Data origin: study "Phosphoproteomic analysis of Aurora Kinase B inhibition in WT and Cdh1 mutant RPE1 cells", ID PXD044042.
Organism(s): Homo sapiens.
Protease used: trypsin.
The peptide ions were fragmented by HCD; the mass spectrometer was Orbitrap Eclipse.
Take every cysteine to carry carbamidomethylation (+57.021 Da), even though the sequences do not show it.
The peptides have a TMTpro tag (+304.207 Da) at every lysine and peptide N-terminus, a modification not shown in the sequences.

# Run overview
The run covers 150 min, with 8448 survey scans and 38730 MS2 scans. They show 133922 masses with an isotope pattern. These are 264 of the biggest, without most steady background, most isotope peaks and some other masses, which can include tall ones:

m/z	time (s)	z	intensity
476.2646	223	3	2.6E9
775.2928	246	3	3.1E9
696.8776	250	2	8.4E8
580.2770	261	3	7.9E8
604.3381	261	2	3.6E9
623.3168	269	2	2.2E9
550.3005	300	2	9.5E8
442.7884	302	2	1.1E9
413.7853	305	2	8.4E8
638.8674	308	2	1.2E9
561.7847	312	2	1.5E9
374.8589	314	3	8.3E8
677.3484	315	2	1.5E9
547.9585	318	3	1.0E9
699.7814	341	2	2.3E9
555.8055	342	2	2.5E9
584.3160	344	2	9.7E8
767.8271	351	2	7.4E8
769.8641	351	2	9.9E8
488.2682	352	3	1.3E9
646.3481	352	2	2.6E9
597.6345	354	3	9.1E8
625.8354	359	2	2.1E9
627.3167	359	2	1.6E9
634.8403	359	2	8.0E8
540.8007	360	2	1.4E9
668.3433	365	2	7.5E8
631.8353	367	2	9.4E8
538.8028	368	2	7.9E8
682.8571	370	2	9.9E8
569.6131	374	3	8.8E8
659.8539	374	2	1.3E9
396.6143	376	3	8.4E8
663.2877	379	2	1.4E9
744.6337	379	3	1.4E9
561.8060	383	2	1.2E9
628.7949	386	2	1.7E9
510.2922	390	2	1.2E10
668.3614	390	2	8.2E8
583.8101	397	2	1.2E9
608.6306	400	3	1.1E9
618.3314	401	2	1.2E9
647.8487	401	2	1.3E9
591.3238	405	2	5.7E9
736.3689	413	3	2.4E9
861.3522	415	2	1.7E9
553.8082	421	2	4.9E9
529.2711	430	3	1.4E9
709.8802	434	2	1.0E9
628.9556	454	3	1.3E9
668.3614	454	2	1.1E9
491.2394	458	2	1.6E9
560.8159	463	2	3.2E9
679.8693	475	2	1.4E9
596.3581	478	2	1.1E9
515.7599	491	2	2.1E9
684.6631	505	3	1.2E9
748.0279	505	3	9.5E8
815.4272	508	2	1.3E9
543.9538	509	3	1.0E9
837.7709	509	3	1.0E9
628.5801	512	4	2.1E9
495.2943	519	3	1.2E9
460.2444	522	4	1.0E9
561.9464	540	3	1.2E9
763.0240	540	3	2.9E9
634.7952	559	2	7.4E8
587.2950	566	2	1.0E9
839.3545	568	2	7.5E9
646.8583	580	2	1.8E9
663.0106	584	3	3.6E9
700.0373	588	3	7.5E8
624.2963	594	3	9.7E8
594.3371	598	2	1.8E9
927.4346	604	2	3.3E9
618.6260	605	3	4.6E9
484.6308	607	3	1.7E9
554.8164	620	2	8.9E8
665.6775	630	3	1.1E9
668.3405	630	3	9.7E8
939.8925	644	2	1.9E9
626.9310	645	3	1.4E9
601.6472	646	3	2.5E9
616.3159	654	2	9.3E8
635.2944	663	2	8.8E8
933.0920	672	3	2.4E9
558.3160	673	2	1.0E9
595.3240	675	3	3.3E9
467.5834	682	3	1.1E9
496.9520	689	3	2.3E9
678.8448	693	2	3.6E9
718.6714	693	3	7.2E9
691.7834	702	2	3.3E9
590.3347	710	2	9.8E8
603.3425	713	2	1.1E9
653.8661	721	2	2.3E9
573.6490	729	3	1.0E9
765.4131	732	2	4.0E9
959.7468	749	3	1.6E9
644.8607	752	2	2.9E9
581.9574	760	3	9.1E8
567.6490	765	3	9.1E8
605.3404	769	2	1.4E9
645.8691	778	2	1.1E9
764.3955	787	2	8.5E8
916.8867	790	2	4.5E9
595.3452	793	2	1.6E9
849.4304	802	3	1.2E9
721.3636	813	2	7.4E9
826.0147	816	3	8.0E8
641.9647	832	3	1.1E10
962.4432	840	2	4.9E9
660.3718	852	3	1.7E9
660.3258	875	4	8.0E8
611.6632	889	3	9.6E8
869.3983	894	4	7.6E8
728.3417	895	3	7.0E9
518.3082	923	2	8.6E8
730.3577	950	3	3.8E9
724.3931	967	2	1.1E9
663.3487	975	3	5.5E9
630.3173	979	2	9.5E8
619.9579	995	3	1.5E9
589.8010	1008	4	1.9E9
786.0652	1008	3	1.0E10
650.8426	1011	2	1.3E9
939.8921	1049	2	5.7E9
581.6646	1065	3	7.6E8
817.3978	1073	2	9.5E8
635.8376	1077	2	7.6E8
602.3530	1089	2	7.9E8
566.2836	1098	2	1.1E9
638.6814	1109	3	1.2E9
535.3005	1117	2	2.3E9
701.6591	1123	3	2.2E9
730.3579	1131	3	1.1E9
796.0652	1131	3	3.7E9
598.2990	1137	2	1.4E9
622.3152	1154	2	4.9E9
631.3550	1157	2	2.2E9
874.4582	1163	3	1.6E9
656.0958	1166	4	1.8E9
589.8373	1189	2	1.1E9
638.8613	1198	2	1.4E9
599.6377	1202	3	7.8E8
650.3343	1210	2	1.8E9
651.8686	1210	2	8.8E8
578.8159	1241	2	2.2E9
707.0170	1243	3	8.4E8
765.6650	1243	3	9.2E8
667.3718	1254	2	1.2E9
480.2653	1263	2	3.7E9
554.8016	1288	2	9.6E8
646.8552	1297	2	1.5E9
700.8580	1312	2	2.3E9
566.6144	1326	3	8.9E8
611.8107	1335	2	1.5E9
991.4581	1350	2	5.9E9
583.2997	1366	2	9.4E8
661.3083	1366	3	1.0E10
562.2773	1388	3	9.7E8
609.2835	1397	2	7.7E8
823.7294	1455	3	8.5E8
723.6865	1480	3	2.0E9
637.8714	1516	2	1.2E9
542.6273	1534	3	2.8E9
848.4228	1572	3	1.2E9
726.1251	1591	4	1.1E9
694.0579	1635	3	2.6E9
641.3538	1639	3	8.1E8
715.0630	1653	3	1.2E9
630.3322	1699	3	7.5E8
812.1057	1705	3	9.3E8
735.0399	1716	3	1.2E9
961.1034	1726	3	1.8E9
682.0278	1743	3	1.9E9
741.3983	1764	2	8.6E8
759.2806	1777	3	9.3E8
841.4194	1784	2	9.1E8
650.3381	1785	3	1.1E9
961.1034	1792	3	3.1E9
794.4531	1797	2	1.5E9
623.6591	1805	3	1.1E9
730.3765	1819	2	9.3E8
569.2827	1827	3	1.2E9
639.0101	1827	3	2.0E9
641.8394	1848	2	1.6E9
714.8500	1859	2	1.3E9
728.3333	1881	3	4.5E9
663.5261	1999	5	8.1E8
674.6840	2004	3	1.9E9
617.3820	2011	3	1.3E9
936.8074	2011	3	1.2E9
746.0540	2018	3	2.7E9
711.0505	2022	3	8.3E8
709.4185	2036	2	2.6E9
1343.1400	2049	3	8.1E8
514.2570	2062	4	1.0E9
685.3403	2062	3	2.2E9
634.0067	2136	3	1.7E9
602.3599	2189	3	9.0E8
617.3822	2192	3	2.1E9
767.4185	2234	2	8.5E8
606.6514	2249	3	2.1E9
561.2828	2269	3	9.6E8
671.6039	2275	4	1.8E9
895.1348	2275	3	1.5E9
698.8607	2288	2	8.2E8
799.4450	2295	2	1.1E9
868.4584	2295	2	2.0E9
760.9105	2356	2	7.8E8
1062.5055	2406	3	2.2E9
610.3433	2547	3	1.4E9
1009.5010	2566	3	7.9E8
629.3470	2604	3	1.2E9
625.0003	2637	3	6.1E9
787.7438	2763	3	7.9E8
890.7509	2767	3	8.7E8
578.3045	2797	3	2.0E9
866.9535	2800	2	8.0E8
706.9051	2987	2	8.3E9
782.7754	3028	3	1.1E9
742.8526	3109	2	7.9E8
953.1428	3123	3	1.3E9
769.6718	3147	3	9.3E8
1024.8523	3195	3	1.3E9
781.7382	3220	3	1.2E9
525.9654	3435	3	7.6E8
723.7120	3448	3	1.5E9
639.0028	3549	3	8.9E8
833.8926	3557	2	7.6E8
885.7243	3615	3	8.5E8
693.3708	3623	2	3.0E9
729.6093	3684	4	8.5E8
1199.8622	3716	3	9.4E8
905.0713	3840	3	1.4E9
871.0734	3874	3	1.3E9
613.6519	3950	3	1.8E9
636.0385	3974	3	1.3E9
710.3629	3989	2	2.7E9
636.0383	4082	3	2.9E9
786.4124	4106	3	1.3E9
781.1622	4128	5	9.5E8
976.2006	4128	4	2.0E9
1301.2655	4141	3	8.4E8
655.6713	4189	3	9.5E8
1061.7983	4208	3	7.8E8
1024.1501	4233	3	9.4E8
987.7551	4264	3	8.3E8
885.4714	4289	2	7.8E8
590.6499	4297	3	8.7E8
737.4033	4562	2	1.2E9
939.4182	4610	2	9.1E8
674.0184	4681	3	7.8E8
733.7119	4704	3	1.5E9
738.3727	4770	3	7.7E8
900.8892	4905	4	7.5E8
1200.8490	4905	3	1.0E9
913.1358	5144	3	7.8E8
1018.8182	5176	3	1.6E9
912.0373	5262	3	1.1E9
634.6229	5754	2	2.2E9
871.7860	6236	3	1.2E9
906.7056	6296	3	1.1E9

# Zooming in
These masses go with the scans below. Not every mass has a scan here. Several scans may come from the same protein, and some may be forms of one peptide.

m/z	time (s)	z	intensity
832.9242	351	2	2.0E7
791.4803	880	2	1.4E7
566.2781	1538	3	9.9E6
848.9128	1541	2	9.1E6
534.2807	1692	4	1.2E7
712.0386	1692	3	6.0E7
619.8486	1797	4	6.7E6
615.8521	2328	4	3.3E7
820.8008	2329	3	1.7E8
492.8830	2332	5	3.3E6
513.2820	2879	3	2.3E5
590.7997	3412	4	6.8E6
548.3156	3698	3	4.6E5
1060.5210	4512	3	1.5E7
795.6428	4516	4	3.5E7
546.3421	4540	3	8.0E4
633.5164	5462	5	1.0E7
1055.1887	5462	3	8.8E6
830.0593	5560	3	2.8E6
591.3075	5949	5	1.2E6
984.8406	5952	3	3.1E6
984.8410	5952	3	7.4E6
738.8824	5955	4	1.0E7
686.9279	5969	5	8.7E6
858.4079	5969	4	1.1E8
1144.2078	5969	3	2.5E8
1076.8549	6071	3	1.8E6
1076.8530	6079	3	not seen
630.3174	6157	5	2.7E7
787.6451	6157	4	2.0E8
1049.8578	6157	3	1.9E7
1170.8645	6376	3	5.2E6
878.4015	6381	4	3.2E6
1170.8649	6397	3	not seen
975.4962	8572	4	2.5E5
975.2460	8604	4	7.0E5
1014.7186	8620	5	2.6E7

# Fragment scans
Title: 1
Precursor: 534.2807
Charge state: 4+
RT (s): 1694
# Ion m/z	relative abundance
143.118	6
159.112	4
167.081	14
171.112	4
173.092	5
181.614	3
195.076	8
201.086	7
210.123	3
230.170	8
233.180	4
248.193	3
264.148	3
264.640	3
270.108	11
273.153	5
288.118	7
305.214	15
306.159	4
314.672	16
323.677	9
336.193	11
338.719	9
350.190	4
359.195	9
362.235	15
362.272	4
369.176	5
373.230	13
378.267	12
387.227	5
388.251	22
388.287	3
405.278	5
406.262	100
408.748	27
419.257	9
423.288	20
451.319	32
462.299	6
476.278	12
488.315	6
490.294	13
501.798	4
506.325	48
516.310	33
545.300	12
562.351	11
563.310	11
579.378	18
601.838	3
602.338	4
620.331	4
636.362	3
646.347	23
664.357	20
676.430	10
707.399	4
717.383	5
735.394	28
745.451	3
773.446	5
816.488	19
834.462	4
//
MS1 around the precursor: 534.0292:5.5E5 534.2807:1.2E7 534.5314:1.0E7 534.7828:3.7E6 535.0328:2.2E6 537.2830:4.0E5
Interpreted peaks:
- 270.108: int AES-H2O
- 288.118: int AES
- 305.214: intact tag
- 338.719: y3(2+)
- 373.230: y4-H3PO4(2+)
- 408.748: y5-H3PO4(2+)
- 419.257: b1
- 451.319: y1
- 476.278: b2
- 501.798: y7-H3PO4(2+)
- 545.300: b3-H2O
- 562.351: y2-NH3
- 563.310: b3
- 579.378: y2
- 601.838: y9-H3PO4(2+)
- 602.338: y9-H3PO4(2+) isotope
- 636.362: a4
- 646.347: b4-H2O
- 664.357: b4
- 676.430: y3
- 707.399: a5
- 717.383: b5-H2O
- 735.394: b5
- 745.451: y4-H3PO4
- 816.488: y5-H3PO4
- 834.462: b6
Call: NGSTAVAESVAS[Phospho]PQK
Est. probability: 0.98

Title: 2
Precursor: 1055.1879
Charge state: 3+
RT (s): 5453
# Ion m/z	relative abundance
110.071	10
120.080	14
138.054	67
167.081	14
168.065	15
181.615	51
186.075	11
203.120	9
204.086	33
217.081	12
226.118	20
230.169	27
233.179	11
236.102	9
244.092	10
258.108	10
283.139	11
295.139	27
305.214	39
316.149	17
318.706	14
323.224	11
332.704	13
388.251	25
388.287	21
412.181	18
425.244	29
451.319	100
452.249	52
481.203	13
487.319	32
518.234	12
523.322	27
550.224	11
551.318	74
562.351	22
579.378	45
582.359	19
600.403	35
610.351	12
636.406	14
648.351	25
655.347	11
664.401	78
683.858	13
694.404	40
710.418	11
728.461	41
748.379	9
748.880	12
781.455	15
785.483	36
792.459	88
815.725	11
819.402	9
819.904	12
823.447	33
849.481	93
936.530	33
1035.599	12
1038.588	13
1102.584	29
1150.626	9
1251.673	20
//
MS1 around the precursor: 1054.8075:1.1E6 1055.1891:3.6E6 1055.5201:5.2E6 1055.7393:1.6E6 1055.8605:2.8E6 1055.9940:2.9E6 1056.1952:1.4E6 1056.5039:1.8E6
Interpreted peaks:
- 217.081: int TD
- 226.118: int PQ
- 244.092: int DQ
- 258.108: int GEA
- 283.139: int QGP
- 305.214: intact tag
- 316.149: int VTD
- 412.181: int PQGE
- 451.319: y1
- 452.249: b1
- 487.319: b2-CH4SO
- 523.322: a2
- 551.318: b2
- 562.351: y2-NH3
- 579.378: y2
- 600.403: b3-CH4SO
- 636.406: a3
- 664.401: b3
- 694.404: y3
- 728.461: b4-CH4SO
- 785.483: b5-CH4SO
- 792.459: b4
- 823.447: y4
- 849.481: b5
- 936.530: y5
- 1035.599: y6
- 1102.584: b8-H3PO4
- 1150.626: y7
- 1251.673: y8
Call: M[Oxidation]VIQGPSS[Phospho]PQGEAMVTDVLEDQK
Est. probability: 0.70
Runners-up: M[Oxidation]VIQGPS[Phospho]SPQGEAMVTDVLEDQK (0.25)
The fragments leave the site open.

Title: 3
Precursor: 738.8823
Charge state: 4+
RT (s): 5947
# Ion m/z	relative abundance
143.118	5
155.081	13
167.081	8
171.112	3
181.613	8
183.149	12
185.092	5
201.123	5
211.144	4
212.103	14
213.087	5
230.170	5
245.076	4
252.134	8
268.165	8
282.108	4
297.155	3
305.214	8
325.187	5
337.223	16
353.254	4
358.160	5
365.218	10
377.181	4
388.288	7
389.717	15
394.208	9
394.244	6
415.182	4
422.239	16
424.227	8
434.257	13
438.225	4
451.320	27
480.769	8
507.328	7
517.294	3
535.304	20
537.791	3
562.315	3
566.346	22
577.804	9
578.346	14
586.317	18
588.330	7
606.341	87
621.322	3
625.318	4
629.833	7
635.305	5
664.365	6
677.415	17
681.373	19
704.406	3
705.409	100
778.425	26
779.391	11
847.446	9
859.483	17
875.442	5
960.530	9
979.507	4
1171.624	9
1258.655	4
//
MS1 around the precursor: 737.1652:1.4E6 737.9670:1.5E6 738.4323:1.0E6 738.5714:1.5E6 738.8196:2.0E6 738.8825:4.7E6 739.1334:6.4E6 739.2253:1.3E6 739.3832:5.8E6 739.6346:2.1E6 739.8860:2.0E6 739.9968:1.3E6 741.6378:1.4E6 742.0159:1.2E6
Interpreted peaks:
- 143.118: int AV-CO
- 155.081: int PG
- 167.081: int SP-H2O
- 171.112: int AV
- 183.149: int PL-CO
- 185.092: int SP
- 201.123: int IS
- 211.144: int PL
- 212.103: int PN
- 213.087: int PD
- 245.076: int ED
- 252.134: int PGP
- 268.165: int AVP
- 305.214: intact tag
- 325.187: int PNL
- 358.160: int IED
- 365.218: int PGPL
- 389.717: y4(2+)
- 415.182: int GIED
- 422.239: int PGPLG
- 424.227: y5-H3PO4(2+)
- 434.257: b1
- 451.320: y1
- 480.769: y6-H3PO4(2+)
- 517.294: b2-H2O
- 535.304: b2
- 537.791: y7-H3PO4(2+)
- 566.346: y2
- 578.346: a3
- 586.317: y8-H3PO4(2+)
- 588.330: b3-H2O
- 606.341: b3
- 625.318: int PLGIED
- 629.833: y9-H3PO4(2+)
- 635.305: y8(2+)
- 677.415: a4
- 681.373: y3
- 705.409: b4
- 778.425: y4
- 847.446: y5-H3PO4
- 859.483: b6
- 960.530: y6-H3PO4
- 1171.624: y8-H3PO4
- 1258.655: y9-H3PO4
Call: ETAVPGPLGIEDISPNLS[Phospho]PDDK
Est. probability: 0.99

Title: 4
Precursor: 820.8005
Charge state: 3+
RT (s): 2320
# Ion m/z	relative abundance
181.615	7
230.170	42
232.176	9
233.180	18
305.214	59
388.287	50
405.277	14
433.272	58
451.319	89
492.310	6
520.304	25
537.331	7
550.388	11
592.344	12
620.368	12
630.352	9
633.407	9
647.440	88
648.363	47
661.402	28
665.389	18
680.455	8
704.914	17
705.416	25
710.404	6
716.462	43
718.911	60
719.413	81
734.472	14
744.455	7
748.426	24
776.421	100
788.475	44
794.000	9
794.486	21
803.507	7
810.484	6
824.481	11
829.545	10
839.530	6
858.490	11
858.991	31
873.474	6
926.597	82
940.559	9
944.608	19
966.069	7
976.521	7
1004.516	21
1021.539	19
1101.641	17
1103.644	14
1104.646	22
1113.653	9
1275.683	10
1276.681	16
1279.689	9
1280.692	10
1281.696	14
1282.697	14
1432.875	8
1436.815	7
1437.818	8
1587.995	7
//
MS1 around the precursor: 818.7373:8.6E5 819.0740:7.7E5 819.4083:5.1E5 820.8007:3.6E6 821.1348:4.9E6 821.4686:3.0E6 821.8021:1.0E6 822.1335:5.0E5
Interpreted peaks:
- 305.214: intact tag
- 405.277: a1
- 433.272: b1
- 451.319: y1
- 492.310: a2
- 520.304: b2
- 550.388: y2
- 620.368: a3
- 630.352: b3-H2O
- 647.440: y3
- 648.363: b3
- 661.402: int PMK
- 710.404: b7-NH3(2+)
- 716.462: y4-H3PO4
- 718.911: b7(2+)
- 719.413: b7(2+) isotope
- 748.426: a4
- 776.421: b4
- 794.000: y9-H3PO4(2+)
- 829.545: y5-H3PO4
- 858.490: b10-H3PO4(2+)
- 873.474: b5
- 926.597: y6-H3PO4
- 976.521: a6
- 1004.516: b6
- 1436.815: b7
- 1437.818: b7 isotope
Call: QSQQPMKPIS[Phospho]PVK
Est. probability: 0.99

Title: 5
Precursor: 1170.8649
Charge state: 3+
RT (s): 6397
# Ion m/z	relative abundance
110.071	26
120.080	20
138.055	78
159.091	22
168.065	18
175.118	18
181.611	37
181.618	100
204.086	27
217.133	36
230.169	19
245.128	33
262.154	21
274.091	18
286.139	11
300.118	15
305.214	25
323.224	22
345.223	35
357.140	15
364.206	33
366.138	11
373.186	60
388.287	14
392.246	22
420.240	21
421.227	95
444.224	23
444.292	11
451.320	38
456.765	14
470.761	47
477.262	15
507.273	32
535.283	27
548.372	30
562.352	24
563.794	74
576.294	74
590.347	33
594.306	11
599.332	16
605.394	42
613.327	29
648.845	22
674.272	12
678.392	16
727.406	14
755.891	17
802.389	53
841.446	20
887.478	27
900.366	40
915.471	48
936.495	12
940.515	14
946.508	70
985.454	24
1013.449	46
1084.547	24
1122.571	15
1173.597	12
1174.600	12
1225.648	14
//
Interpreted peaks:
- 120.080: imm F
- 175.118: y1
- 286.139: int DGL
- 300.118: int PSD
- 305.214: intact tag
- 345.223: y3
- 357.140: int GPSD
- 373.186: int PFQ
- 392.246: b1
- 444.224: int PFQA
- 444.292: y4
- 507.273: b2
- 576.294: b3-H3PO4
- 674.272: b3
- 678.392: y6
- 802.389: b5-H3PO4
- 900.366: b5
- 915.471: b6-H3PO4
- 946.508: y9
- 985.454: a6
- 1013.449: b6
- 1173.597: y12-H3PO4
- 1174.600: y12-H3PO4 isotope
Call: SDS[Phospho]PEIPFQAAAGPSDGLDASS[Phospho]PGNSFVGLR
Est. probability: 0.70
Runners-up: SDS[Phospho]PEIPFQAAAGPSDGLDAS[Phospho]SPGNSFVGLR (0.15)
The fragments leave the site open.

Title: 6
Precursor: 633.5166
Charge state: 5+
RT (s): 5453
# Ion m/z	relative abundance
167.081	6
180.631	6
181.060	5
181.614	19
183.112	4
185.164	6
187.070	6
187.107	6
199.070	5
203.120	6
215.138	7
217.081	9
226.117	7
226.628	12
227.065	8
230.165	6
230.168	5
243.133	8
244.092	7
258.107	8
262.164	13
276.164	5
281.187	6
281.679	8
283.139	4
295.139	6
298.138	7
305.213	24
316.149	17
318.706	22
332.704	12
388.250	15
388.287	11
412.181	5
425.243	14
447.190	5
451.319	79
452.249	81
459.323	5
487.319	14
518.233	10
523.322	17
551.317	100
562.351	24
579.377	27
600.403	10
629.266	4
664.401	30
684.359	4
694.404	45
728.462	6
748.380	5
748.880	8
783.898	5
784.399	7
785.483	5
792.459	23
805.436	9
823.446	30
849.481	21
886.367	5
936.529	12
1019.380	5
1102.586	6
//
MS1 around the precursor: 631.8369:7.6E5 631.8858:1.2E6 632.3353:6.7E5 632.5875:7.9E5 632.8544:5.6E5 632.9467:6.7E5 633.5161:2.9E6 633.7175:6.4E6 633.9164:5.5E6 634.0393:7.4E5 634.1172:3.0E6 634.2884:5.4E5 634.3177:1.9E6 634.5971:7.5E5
Interpreted peaks:
- 187.070: int GE
- 199.070: int TD-H2O
- 215.138: int LE-CO
- 217.081: int TD
- 226.117: int PQ
- 243.133: int LE
- 244.092: int DQ
- 258.107: int GEA
- 281.679: y2-NH3(2+)
- 283.139: int QGP
- 298.138: int VTD-H2O
- 305.213: intact tag
- 316.149: int VTD
- 412.181: int PQGE
- 447.190: int MVTD
- 451.319: y1
- 452.249: b1
- 487.319: b2-CH4SO
- 523.322: a2
- 551.317: b2
- 562.351: y2-NH3
- 579.377: y2
- 600.403: b3-CH4SO
- 664.401: b3
- 694.404: y3
- 728.462: b4-CH4SO
- 785.483: b5-CH4SO
- 792.459: b4
- 805.436: y4-H2O
- 823.446: y4
- 849.481: b5
- 936.529: y5
- 1102.586: b8-H3PO4
Call: M[Oxidation]VIQGPSS[Phospho]PQGEAMVTDVLEDQK
Est. probability: 0.70
Runners-up: M[Oxidation]VIQGPS[Phospho]SPQGEAMVTDVLEDQK (0.20); M[Oxidation]VIQGPSSPQGEAMVT[Phospho]DVLEDQK (0.05)
The fragments leave the site open.

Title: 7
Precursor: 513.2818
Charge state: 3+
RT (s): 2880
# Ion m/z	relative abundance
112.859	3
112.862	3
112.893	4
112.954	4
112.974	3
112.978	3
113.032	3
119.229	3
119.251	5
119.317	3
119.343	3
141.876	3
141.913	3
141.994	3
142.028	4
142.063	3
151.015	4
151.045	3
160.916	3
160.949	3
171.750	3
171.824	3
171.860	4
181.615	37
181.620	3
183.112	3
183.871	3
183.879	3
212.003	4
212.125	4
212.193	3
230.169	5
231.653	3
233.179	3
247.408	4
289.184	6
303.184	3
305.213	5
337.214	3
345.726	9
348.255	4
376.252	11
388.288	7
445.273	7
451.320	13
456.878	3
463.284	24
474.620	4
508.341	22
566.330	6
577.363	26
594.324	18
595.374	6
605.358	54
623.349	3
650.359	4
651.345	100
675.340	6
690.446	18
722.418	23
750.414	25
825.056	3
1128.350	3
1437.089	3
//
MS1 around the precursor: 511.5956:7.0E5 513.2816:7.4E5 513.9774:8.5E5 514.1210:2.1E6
Interpreted peaks:
- 289.184: y3-H3PO4(2+)
- 305.213: intact tag
- 345.726: y4-H3PO4(2+)
- 348.255: a1
- 376.252: b1
- 445.273: b2-H2O
- 451.320: y1
- 463.284: b2
- 508.341: y2
- 566.330: a3
- 577.363: y3-H3PO4
- 594.324: b3
- 623.349: a4
- 651.345: b4
- 675.340: y3
- 690.446: y4-H3PO4
- 722.418: a5
- 750.414: b5
Call: ASMGVLS[Phospho]GK
Est. probability: 0.99

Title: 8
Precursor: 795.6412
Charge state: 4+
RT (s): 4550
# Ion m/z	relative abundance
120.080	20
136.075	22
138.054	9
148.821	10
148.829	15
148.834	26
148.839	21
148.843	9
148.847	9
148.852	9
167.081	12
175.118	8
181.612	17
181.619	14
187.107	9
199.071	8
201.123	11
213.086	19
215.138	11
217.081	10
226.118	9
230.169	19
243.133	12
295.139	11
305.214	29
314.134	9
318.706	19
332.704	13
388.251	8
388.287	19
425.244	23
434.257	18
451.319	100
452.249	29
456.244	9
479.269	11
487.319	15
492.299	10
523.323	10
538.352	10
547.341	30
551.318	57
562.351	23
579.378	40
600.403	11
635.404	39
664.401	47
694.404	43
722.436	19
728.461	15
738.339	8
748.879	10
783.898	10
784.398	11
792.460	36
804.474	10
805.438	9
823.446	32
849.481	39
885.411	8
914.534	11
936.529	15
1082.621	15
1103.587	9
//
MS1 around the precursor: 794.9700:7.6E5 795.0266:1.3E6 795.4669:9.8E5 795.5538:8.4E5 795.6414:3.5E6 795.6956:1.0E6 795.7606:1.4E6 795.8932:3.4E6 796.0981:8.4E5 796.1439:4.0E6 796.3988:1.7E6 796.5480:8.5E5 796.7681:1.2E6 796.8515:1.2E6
Interpreted peaks:
- 199.071: int TD-H2O
- 201.123: int VT
- 215.138: int LE-CO
- 217.081: int TD
- 226.118: int PQ
- 243.133: int LE
- 305.214: intact tag
- 451.319: y1
- 452.249: b1
- 487.319: b2-CH4SO
- 523.323: a2
- 551.318: b2
- 562.351: y2-NH3
- 579.378: y2
- 600.403: b3-CH4SO
- 664.401: b3
- 694.404: y3
- 728.461: b4-CH4SO
- 792.460: b4
- 805.438: y4-H2O
- 823.446: y4
- 849.481: b5
- 936.529: y5
Call: M[Oxidation]VIQGPSS[Phospho]PQGEAM[Oxidation]VTDVLEDQK
Est. probability: 0.70
Runners-up: M[Oxidation]VIQGPS[Phospho]SPQGEAM[Oxidation]VTDVLEDQK (0.15)
The fragments leave the site open.

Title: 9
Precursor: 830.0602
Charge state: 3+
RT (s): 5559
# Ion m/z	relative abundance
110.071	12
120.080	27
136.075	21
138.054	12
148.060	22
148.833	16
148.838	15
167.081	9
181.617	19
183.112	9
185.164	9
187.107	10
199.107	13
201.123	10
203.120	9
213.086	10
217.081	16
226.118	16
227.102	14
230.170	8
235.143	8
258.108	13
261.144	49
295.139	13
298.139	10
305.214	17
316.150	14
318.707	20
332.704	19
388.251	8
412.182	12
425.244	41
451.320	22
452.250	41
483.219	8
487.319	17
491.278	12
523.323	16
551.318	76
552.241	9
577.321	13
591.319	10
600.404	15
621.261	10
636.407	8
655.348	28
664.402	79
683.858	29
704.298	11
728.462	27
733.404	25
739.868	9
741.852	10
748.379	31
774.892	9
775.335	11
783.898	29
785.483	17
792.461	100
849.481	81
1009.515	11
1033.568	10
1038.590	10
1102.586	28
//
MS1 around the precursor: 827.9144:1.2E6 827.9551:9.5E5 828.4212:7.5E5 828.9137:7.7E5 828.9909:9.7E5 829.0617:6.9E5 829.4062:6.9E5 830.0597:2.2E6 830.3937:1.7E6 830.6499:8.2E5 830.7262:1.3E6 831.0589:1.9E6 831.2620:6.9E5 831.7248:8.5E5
Interpreted peaks:
- 148.060: y1
- 258.108: int GEA
- 261.144: y2
- 298.139: int VTD-H2O
- 305.214: intact tag
- 316.150: int VTD
- 412.182: int PQGE
- 452.250: b1
- 483.219: int PQGEA
- 487.319: b2-CH4SO
- 523.323: a2
- 551.318: b2
- 600.404: b3-CH4SO
- 636.407: a3
- 664.402: b3
- 728.462: b4-CH4SO
- 785.483: b5-CH4SO
- 792.461: b4
- 849.481: b5
- 1033.568: b7
- 1102.586: b8-H3PO4
Call: M[Oxidation]VIQGPSS[Phospho]PQGEAMVTDVLE
Est. probability: 0.90

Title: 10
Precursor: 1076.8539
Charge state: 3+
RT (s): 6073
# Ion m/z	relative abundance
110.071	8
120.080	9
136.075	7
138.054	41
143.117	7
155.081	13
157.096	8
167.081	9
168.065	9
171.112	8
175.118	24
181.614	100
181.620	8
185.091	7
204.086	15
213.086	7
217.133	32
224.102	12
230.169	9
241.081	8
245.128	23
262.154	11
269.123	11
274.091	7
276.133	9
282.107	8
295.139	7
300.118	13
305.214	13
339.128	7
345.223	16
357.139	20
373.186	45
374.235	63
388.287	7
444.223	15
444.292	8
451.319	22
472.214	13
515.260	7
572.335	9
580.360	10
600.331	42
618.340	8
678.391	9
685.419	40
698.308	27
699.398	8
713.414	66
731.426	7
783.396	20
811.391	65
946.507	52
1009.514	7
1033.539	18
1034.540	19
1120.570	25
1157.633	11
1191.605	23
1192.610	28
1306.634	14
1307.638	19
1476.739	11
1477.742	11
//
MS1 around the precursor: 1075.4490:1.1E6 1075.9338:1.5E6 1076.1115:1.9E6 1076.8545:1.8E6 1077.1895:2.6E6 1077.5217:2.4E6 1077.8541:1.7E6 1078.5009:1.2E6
Interpreted peaks:
- 120.080: imm F
- 175.118: y1
- 269.123: int PGN
- 282.107: int PSD-H2O
- 300.118: int PSD
- 305.214: intact tag
- 345.223: y3
- 357.139: int GPSD
- 373.186: int PFQ
- 444.223: int PFQA
- 444.292: y4
- 472.214: b1
- 515.260: int PFQAA
- 600.331: b3-H3PO4
- 678.391: y6
- 698.308: b3
- 713.414: b4-H3PO4
- 783.396: a4
- 811.391: b4
- 946.507: y9
- 1033.539: y10
- 1034.540: y10 isotope
- 1120.570: y11
- 1191.605: y12
- 1192.610: y12 isotope
- 1306.634: y13
- 1307.638: b9-H2O
- 1476.739: y15
- 1477.742: y15 isotope
Call: S[Phospho]PEIPFQAAAGPSDGLDASSPGNSFVGLR
Est. probability: 0.90

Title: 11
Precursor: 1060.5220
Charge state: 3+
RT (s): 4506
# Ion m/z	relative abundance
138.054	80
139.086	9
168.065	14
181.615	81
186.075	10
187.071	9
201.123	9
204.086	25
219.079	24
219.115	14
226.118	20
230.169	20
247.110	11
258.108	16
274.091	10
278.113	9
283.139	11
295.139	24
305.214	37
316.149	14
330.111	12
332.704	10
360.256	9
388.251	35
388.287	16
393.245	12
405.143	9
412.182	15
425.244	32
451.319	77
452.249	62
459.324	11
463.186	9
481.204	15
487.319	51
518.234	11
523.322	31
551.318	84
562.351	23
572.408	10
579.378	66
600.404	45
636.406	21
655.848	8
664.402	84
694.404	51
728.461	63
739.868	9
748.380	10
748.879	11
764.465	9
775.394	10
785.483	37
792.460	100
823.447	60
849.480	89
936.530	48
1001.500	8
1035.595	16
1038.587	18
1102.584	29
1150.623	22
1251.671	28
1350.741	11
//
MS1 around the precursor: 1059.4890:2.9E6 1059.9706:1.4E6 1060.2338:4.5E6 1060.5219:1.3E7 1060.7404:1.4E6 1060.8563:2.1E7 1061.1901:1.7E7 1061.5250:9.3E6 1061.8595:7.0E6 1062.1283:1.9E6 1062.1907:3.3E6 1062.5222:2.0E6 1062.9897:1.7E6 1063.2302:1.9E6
Compared with scan 9, this peptide measures about 691.39 Da heavier. The peaks in common include scan 9's b1, b2, b3, b4 and b5.
Interpreted peaks:
- 187.071: int GE
- 201.123: int VT
- 219.079: int AM[Oxidation]
- 219.115: int M[Oxidation]V-CO
- 226.118: int PQ
- 247.110: int M[Oxidation]V
- 258.108: int GEA
- 283.139: int QGP
- 305.214: intact tag
- 316.149: int VTD
- 405.143: int GEAM[Oxidation]
- 412.182: int PQGE
- 451.319: y1
- 452.249: b1
- 463.186: int M[Oxidation]VTD
- 487.319: b2-CH4SO
- 523.322: a2
- 551.318: b2
- 562.351: y2-NH3
- 579.378: y2
- 600.404: b3-CH4SO
- 636.406: a3
- 664.402: b3
- 694.404: y3
- 728.461: b4-CH4SO
- 764.465: a4
- 785.483: b5-CH4SO
- 792.460: b4
- 823.447: y4
- 849.480: b5
- 936.530: y5
- 1035.595: y6
- 1102.584: b8-H3PO4
- 1150.623: y7
- 1251.671: y8
- 1350.741: y9
Call: M[Oxidation]VIQGPSS[Phospho]PQGEAM[Oxidation]VTDVLEDQK
Est. probability: 0.70
Runners-up: M[Oxidation]VIQGPS[Phospho]SPQGEAM[Oxidation]VTDVLEDQK (0.25)
The fragments leave the site open.

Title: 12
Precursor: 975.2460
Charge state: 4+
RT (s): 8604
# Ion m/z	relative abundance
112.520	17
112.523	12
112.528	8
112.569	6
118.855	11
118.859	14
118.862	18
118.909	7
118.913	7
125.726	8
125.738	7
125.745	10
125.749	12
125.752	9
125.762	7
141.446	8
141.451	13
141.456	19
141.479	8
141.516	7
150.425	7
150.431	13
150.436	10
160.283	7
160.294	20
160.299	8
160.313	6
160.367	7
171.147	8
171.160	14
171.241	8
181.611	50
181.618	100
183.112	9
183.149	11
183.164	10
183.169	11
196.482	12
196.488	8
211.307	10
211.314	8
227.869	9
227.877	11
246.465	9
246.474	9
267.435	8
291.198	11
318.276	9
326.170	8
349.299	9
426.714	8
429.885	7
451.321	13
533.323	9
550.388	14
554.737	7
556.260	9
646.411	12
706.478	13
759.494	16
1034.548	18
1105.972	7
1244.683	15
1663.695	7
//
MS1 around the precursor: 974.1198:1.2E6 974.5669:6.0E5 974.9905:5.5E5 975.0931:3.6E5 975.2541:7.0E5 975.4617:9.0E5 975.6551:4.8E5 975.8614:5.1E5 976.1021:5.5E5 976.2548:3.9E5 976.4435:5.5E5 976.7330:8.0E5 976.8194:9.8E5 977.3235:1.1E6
Interpreted peaks:
- 451.321: y1
- 533.323: b2
- 550.388: y2
- 646.411: b3
- 706.478: y4
- 759.494: b4
- 1034.548: b6
- 1244.683: b8
Call: DILLCDPIPLDTEVTALSEDEY[Phospho]FSAGVVK
Est. probability: 0.35
Runners-up: DILLCDPIPLDTEVTALSEDEYFS[Phospho]AGVVK (0.20); DILLCDPIPLDTEVTALS[Phospho]EDEYFSAGVVK (0.15); DILLCDPIPLDT[Phospho]EVTALSEDEYFSAGVVK (0.10)
The fragments leave the site open.

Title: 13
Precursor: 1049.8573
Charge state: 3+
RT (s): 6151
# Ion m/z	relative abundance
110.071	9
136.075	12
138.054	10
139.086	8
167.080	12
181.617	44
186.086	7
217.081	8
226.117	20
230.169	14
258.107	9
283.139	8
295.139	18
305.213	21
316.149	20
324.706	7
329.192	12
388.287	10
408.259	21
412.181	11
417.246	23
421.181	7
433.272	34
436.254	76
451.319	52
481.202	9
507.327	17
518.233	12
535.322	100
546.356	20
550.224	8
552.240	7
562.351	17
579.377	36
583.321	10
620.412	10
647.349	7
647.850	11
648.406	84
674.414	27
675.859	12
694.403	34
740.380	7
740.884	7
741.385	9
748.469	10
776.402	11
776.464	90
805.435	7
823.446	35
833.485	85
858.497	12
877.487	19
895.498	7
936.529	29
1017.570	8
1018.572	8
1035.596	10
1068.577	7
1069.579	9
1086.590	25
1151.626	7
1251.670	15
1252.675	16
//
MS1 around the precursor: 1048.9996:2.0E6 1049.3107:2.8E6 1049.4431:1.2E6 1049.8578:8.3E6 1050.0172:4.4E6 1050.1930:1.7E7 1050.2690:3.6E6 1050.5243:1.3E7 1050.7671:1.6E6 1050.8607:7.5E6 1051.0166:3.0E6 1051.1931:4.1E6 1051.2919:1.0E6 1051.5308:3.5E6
Interpreted peaks:
- 186.086: int QG
- 217.081: int TD
- 226.117: int PQ
- 258.107: int GEA
- 283.139: int QGP
- 305.213: intact tag
- 316.149: int VTD
- 408.259: a1
- 412.181: int PQGE
- 436.254: b1
- 451.319: y1
- 507.327: a2
- 535.322: b2
- 562.351: y2-NH3
- 579.377: y2
- 620.412: a3
- 648.406: b3
- 694.403: y3
- 748.469: a4
- 776.464: b4
- 805.435: y4-H2O
- 823.446: y4
- 833.485: b5
- 936.529: y5
- 1017.570: b7
- 1018.572: y6-NH3
- 1035.596: y6
- 1086.590: b8-H3PO4
- 1251.670: y8
- 1252.675: y8 isotope
Call: MVIQGPSS[Phospho]PQGEAMVTDVLEDQK
Est. probability: 0.98

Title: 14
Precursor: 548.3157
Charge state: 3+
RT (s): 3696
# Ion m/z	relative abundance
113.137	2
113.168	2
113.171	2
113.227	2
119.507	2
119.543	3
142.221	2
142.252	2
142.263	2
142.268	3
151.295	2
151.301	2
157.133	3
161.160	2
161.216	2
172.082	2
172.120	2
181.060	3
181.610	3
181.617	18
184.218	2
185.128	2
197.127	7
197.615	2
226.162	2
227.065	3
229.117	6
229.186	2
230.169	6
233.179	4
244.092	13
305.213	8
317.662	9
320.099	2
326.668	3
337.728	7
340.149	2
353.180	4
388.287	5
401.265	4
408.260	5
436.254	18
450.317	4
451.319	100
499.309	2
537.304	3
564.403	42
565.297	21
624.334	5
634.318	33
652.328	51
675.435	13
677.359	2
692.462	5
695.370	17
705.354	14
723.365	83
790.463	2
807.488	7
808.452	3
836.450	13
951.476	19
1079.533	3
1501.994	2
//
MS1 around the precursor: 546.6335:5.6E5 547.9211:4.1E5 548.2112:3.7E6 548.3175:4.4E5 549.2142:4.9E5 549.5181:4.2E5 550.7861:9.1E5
Interpreted peaks:
- 157.133: int AL-CO
- 185.128: int AL
- 226.162: y1(2+)
- 229.117: int LD
- 244.092: int DQ
- 305.213: intact tag
- 408.260: a1
- 436.254: b1
- 451.319: y1
- 537.304: a2
- 564.403: y2
- 565.297: b2
- 624.334: a3
- 634.318: b3-H2O
- 652.328: b3
- 675.435: y3-NH3
- 692.462: y3
- 695.370: a4
- 705.354: b4-H2O
- 723.365: b4
- 790.463: y4-NH3
- 807.488: y4
- 808.452: a5
- 836.450: b5
- 951.476: b6
- 1079.533: b7
Call: MESALDQLK
Est. probability: 0.99

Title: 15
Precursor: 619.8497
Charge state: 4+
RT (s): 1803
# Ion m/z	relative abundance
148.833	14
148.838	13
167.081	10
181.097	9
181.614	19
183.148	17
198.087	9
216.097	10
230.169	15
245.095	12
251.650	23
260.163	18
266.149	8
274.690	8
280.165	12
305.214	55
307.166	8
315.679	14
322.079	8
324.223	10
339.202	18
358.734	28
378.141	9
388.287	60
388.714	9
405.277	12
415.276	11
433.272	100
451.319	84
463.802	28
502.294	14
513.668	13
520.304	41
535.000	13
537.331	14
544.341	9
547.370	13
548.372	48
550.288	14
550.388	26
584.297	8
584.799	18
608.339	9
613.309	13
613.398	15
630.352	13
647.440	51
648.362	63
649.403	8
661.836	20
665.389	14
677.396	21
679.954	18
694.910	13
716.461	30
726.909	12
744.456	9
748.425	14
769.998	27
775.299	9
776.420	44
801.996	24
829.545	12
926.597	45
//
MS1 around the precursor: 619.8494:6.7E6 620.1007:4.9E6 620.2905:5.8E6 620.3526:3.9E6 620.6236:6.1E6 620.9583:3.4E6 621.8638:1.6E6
Relative to scan 4, this peptide measures about 15.99 Da heavier. Shared peaks include that scan's b1, b2, b3, b4, y1, y2 and y3. Shifted by that mass, divided by the ion's charge: that scan's b7(2+) to 726.909.
Interpreted peaks:
- 198.087: int SQ-H2O
- 216.097: int SQ
- 245.095: int PM[Oxidation]
- 305.214: intact tag
- 324.223: y3(2+)
- 358.734: y4-H3PO4(2+)
- 378.141: int PIS[Phospho]
- 405.277: a1
- 415.276: y5-H3PO4(2+)
- 433.272: b1
- 451.319: y1
- 463.802: y6-H3PO4(2+)
- 502.294: b2-H2O
- 520.304: b2
- 550.388: y2
- 630.352: b3-H2O
- 647.440: y3
- 648.362: b3
- 677.396: int PM[Oxidation]K
- 679.954: y7-H3PO4(2+)
- 716.461: y4-H3PO4
- 726.909: b7(2+)
- 748.425: a4
- 776.420: b4
- 801.996: y9-H3PO4(2+)
- 829.545: y5-H3PO4
- 926.597: y6-H3PO4
Call: QSQQPM[Oxidation]KPIS[Phospho]PVK
Est. probability: 0.99

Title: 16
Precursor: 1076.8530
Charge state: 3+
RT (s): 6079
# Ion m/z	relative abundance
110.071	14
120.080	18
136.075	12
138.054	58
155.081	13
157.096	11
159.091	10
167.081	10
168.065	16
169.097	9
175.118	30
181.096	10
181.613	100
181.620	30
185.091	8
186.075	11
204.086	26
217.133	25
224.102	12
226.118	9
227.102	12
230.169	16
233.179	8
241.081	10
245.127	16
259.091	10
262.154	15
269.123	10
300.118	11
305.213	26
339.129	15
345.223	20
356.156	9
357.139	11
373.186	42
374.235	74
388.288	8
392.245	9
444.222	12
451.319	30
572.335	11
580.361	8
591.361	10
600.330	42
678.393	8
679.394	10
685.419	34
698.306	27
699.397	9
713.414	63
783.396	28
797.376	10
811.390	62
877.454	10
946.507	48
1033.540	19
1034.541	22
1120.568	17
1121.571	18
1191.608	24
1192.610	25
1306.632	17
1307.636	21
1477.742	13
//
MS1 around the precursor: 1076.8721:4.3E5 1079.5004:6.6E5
Same precursor as scan 10 and at about the same time. The peaks in common include that scan's y1, y3, y6, y9, y10, y11, y12 and y13.
Interpreted peaks:
- 120.080: imm F
- 175.118: y1
- 226.118: int AGP
- 269.123: int PGN
- 300.118: int PSD
- 305.213: intact tag
- 345.223: y3
- 356.156: int SPGN
- 357.139: int GPSD
- 373.186: int PFQ
- 444.222: int PFQA
- 591.361: y5
- 600.330: b3-H3PO4
- 678.393: y6
- 698.306: b3
- 713.414: b4-H3PO4
- 783.396: a4
- 811.390: b4
- 946.507: y9
- 1033.540: y10
- 1034.541: y10 isotope
- 1120.568: y11
- 1121.571: y11 isotope
- 1191.608: y12
- 1192.610: y12 isotope
- 1306.632: y13
- 1307.636: b9-H2O
Call: S[Phospho]PEIPFQAAAGPSDGLDASSPGNSFVGLR
Est. probability: 0.90

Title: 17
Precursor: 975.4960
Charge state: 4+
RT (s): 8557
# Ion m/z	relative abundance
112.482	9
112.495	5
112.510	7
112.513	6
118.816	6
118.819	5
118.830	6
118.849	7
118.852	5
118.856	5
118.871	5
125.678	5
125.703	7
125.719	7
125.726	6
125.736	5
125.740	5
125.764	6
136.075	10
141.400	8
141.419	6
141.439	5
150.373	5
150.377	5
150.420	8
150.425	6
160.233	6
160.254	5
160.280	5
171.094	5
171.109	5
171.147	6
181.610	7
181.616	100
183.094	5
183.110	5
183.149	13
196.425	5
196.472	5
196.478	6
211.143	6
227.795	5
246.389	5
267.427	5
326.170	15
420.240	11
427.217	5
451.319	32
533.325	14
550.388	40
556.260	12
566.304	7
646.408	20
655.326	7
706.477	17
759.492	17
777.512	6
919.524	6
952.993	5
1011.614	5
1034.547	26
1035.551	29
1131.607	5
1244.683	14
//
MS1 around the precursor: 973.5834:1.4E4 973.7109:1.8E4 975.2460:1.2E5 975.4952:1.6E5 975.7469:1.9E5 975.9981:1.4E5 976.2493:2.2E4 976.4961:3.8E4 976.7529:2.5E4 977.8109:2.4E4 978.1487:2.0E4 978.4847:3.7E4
Interpreted peaks:
- 136.075: imm Y
- 326.170: int DPI
- 420.240: b1
- 427.217: int PLDT
- 451.319: y1
- 533.325: b2
- 550.388: y2
- 556.260: int PLDTE
- 646.408: b3
- 655.326: int PLDTEV
- 706.477: y4
- 759.492: b4
- 777.512: y5
- 919.524: b5
- 1011.614: y7
- 1034.547: b6
- 1035.551: b6 isotope
- 1131.607: b7
- 1244.683: b8
Call: DILLCDPIPLDTEVTALS[Phospho]EDEYFSAGVVK with an M+1 precursor
Est. probability: 0.30
Runners-up: DILLCDPIPLDT[Phospho]EVTALSEDEYFSAGVVK with an M+1 precursor (0.20); DILLCDPIPLDTEVT[Phospho]ALSEDEYFSAGVVK with an M+1 precursor (0.20); DILLCDPIPLDTEVTALSEDEY[Phospho]FSAGVVK with an M+1 precursor (0.15)
The fragments leave the site open.

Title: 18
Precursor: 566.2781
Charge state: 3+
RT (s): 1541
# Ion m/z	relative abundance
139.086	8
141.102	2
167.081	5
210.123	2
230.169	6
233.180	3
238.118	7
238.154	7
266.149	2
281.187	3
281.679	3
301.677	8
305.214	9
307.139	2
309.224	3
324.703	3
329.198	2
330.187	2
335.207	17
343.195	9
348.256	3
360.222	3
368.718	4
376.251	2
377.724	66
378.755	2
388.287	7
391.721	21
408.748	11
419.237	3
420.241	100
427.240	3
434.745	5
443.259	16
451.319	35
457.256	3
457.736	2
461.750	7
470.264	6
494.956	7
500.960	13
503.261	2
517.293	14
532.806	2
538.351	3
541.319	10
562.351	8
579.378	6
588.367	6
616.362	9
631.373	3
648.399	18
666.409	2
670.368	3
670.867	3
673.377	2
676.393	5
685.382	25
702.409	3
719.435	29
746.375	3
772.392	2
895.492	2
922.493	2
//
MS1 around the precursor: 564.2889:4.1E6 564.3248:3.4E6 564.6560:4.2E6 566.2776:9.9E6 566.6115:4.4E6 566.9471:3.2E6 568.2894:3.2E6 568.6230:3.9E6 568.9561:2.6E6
Interpreted peaks:
- 281.679: y2-NH3(2+)
- 305.214: intact tag
- 324.703: y3-H3PO4(2+)
- 360.222: y4-H3PO4(2+)
- 408.748: y5-H3PO4(2+)
- 420.241: b1
- 451.319: y1
- 457.736: y5(2+)
- 517.293: b2
- 562.351: y2-NH3
- 579.378: y2
- 588.367: a3
- 616.362: b3
- 648.399: y3-H3PO4
- 685.382: b4-H3PO4
- 719.435: y4-H3PO4
- 746.375: y3
Call: DPVS[Phospho]PAS[Phospho]QK
Est. probability: 0.99

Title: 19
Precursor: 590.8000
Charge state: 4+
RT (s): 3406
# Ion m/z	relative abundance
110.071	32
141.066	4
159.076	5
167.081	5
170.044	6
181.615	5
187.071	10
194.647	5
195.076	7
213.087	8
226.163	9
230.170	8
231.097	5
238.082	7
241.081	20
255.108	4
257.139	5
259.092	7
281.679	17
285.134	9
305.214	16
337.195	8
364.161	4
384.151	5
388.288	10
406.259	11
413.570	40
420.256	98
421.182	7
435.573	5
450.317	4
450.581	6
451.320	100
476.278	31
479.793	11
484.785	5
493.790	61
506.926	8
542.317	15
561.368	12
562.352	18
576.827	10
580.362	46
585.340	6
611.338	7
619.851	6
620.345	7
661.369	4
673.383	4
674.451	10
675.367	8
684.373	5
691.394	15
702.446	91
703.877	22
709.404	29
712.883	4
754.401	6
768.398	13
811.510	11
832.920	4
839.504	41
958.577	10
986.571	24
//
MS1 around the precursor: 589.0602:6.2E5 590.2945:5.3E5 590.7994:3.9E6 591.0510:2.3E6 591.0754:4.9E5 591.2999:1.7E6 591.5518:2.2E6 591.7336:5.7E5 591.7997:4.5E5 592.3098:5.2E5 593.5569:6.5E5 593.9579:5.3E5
Interpreted peaks:
- 110.071: imm H
- 159.076: int GE-CO
- 187.071: int GE
- 226.163: y1(2+)
- 231.097: int EE-CO
- 241.081: int EE-H2O
- 257.139: int HF-CO
- 259.092: int EE
- 281.679: y2-H2O(2+)
- 285.134: int HF
- 305.214: intact tag
- 420.256: b5(2+)
- 451.320: y1
- 476.278: b2
- 484.785: b6-H2O(2+)
- 493.790: b6(2+)
- 542.317: b7(2+)
- 561.368: a3
- 562.352: y2-H2O
- 576.827: b8-H3PO4(2+)
- 580.362: y2
- 620.345: b9-H3PO4(2+)
- 674.451: a4
- 684.373: b10-H3PO4(2+)
- 691.394: y3-H2O
- 702.446: b4
- 709.404: y3
- 712.883: b11-H3PO4(2+)
- 811.510: a5
- 839.504: b5
- 958.577: a6
- 986.571: b6
Call: GNLLHFPS[Phospho]SQGEEEK
Est. probability: 0.75
Runners-up: GNLLHFPSS[Phospho]QGEEEK (0.20)
The fragments leave the site open.

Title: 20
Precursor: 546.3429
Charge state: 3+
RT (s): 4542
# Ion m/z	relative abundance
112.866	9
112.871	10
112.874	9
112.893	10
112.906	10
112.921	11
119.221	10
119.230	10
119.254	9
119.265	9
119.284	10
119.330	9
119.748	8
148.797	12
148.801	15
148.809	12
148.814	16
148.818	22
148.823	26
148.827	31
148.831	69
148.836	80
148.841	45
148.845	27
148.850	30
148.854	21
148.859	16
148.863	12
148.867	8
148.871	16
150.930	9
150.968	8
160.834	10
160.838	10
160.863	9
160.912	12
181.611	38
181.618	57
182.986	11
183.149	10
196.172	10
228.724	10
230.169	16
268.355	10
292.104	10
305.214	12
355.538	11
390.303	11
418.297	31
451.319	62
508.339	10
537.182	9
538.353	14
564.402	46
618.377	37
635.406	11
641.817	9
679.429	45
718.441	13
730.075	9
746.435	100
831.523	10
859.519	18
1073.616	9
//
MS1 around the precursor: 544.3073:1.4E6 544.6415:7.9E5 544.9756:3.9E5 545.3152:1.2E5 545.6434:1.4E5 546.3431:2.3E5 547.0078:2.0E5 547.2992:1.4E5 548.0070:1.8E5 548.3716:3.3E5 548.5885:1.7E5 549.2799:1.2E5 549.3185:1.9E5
Interpreted peaks:
- 305.214: intact tag
- 390.303: a1
- 418.297: b1
- 451.319: y1
- 564.402: y2
- 618.377: b3
- 679.429: y3
- 718.441: a4
- 746.435: b4
- 831.523: a5
- 859.519: b5
- 1073.616: b7
Call: LEAQLVDLK
Est. probability: 0.99

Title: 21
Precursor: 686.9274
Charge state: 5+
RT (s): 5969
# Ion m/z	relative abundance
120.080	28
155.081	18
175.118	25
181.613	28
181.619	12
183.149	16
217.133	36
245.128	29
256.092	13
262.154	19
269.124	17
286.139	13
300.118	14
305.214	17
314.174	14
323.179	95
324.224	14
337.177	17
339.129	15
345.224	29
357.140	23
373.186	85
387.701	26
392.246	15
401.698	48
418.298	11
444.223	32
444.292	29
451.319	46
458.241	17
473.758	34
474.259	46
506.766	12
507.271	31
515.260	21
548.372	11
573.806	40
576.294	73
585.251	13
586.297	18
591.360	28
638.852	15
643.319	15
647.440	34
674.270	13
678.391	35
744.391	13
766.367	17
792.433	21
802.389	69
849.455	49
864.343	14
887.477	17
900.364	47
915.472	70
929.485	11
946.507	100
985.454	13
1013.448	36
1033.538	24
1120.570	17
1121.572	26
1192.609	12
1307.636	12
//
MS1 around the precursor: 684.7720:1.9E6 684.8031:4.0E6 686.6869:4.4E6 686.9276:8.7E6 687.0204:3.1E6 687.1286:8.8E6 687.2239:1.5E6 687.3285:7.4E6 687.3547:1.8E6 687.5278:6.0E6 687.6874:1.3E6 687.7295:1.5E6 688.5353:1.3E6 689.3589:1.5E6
Against scan 10, the neutral mass is about 202.06 Da heavier. The peaks in common include that scan's y1, y3, y4, y6, y9, y10 and y11. Shifted by that mass: that scan's b1 to 674.270 (b3 here), b3 to 900.364 (b5 here), b4 to 1013.448 (b6 here).
Interpreted peaks:
- 120.080: imm F
- 155.081: int GP
- 175.118: y1
- 217.133: int PF-CO
- 245.128: int PF
- 269.124: int PGN
- 286.139: int DGL
- 300.118: int PSD
- 305.214: intact tag
- 345.224: y3
- 357.140: int GPSD
- 373.186: int PFQ
- 392.246: b1
- 444.223: int PFQA
- 444.292: y4
- 473.758: y9(2+)
- 507.271: b2
- 515.260: int PFQAA
- 576.294: b3-H3PO4
- 585.251: int PSDGLD
- 586.297: int PFQAAA
- 591.360: y5
- 674.270: b3
- 678.391: y6
- 792.433: y7
- 802.389: b5-H3PO4
- 849.455: y8
- 900.364: b5
- 915.472: b6-H3PO4
- 929.485: y9-NH3
- 946.507: y9
- 985.454: a6
- 1013.448: b6
- 1033.538: y10
- 1120.570: y11
Call: SDS[Phospho]PEIPFQAAAGPSDGLDASSPGNSFVGLR
Est. probability: 0.99

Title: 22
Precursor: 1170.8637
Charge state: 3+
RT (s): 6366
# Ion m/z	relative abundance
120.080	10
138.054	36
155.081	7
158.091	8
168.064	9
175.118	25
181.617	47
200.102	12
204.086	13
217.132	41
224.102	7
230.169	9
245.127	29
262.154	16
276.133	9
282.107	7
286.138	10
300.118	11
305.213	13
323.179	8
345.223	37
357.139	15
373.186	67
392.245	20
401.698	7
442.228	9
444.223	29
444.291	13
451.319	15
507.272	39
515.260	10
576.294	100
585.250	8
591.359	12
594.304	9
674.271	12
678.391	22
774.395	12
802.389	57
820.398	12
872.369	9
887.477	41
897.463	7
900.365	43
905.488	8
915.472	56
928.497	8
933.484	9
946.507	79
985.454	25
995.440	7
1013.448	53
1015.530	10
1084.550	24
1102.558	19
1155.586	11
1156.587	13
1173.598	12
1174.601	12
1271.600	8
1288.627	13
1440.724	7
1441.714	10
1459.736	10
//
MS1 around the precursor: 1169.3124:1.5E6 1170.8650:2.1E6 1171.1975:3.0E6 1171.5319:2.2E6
Compared with scan 21, this peptide measures about 79.97 Da heavier. Shared peaks include scan 21's b5, b6, y1, y3, y4, y5, y6 and y9.
Interpreted peaks:
- 120.080: imm F
- 155.081: int GP
- 158.091: y1-NH3
- 175.118: y1
- 200.102: int QA
- 217.132: int PF-CO
- 245.127: int PF
- 276.133: int FQ
- 282.107: int PSD-H2O
- 286.138: int DGL
- 300.118: int PSD
- 305.213: intact tag
- 345.223: y3
- 357.139: int GPSD
- 373.186: int PFQ
- 392.245: b1
- 444.223: int PFQA
- 444.291: y4
- 507.272: b2
- 515.260: int PFQAA
- 576.294: b3-H3PO4
- 585.250: int PSDGLD
- 591.359: y5
- 674.271: b3
- 678.391: y6
- 802.389: b5-H3PO4
- 872.369: a5
- 900.365: b5
- 915.472: b6-H3PO4
- 928.497: y9-H2O
- 946.507: y9
- 985.454: a6
- 995.440: b6-H2O
- 1013.448: b6
- 1015.530: y10-H3PO4
- 1102.558: y11-H3PO4
- 1173.598: y12-H3PO4
- 1174.601: y12-H3PO4 isotope
- 1288.627: y13-H3PO4
Call: SDS[Phospho]PEIPFQAAAGPSDGLDASS[Phospho]PGNSFVGLR
Est. probability: 0.95

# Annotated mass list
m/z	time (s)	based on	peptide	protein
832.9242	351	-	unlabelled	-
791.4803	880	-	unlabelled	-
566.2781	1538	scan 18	DPVS[Phospho]PAS[Phospho]QK	TP53BP1
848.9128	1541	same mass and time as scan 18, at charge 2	DPVS[Phospho]PAS[Phospho]QK	TP53BP1
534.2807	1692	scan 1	NGSTAVAESVAS[Phospho]PQK	TP53BP1
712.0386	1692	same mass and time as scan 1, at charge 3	NGSTAVAESVAS[Phospho]PQK	TP53BP1
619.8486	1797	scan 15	QSQQPM[Oxidation]KPIS[Phospho]PVK	TP53BP1
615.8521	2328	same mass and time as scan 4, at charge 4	QSQQPMKPIS[Phospho]PVK	TP53BP1
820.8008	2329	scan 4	QSQQPMKPIS[Phospho]PVK	TP53BP1
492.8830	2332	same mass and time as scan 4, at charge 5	QSQQPMKPIS[Phospho]PVK	TP53BP1
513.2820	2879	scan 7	ASMGVLS[Phospho]GK	TP53BP1
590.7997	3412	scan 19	GNLLHFPS[Phospho]SQGEEEK (site uncertain)	TP53BP1
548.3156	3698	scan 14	MESALDQLK	TALDO1
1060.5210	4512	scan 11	M[Oxidation]VIQGPSS[Phospho]PQGEAM[Oxidation]VTDVLEDQK (site uncertain)	TP53BP1
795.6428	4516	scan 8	M[Oxidation]VIQGPSS[Phospho]PQGEAM[Oxidation]VTDVLEDQK (site uncertain)	TP53BP1
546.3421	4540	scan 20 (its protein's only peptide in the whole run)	LEAQLVDLK	GOPC (rests on one peptide)
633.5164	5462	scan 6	M[Oxidation]VIQGPSS[Phospho]PQGEAMVTDVLEDQK (site uncertain)	TP53BP1
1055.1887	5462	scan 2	M[Oxidation]VIQGPSS[Phospho]PQGEAMVTDVLEDQK (site uncertain)	TP53BP1
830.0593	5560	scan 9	M[Oxidation]VIQGPSS[Phospho]PQGEAMVTDVLE	TP53BP1
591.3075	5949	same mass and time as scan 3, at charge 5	ETAVPGPLGIEDISPNLS[Phospho]PDDK	TP53BP1
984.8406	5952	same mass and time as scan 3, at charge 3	ETAVPGPLGIEDISPNLS[Phospho]PDDK	TP53BP1
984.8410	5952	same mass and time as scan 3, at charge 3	ETAVPGPLGIEDISPNLS[Phospho]PDDK	TP53BP1
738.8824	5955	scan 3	ETAVPGPLGIEDISPNLS[Phospho]PDDK	TP53BP1
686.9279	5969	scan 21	SDS[Phospho]PEIPFQAAAGPSDGLDASSPGNSFVGLR	TP53BP1
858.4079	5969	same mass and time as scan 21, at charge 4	SDS[Phospho]PEIPFQAAAGPSDGLDASSPGNSFVGLR	TP53BP1
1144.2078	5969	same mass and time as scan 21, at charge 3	SDS[Phospho]PEIPFQAAAGPSDGLDASSPGNSFVGLR	TP53BP1
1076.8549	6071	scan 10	S[Phospho]PEIPFQAAAGPSDGLDASSPGNSFVGLR	TP53BP1
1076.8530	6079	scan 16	S[Phospho]PEIPFQAAAGPSDGLDASSPGNSFVGLR	TP53BP1
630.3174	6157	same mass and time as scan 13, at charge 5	MVIQGPSS[Phospho]PQGEAMVTDVLEDQK	TP53BP1
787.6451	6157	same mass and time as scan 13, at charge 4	MVIQGPSS[Phospho]PQGEAMVTDVLEDQK	TP53BP1
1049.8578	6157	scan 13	MVIQGPSS[Phospho]PQGEAMVTDVLEDQK	TP53BP1
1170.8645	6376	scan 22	SDS[Phospho]PEIPFQAAAGPSDGLDASS[Phospho]PGNSFVGLR	TP53BP1
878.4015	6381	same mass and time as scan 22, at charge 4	SDS[Phospho]PEIPFQAAAGPSDGLDASS[Phospho]PGNSFVGLR	TP53BP1
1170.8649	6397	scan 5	SDS[Phospho]PEIPFQAAAGPSDGLDASS[Phospho]PGNSFVGLR (site uncertain)	TP53BP1
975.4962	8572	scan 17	DILLCDPIPLDTEVTALS[Phospho]EDEYFSAGVVK with an M+1 precursor (site uncertain)	TP53BP1
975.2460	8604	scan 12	DILLCDPIPLDTEVTALSEDEY[Phospho]FSAGVVK (only a guess)	TP53BP1, if the peptide is right
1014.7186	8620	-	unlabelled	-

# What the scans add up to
- Scans 1, 2, 3, 4, 5, 6, 7, 8, 9, 10, 11, 13, 15, 16, 17, 18, 19, 21 and 22: 11 peptides of TP53-binding protein 1 (TP53BP1, Q12888). These scans cover residues 1017-1031, 1060-1074, 1085-1129, 1413-1434, 1460-1490, 1531-1559 and 1659-1667 of its 1972 residues. Scan 12 may belong here too.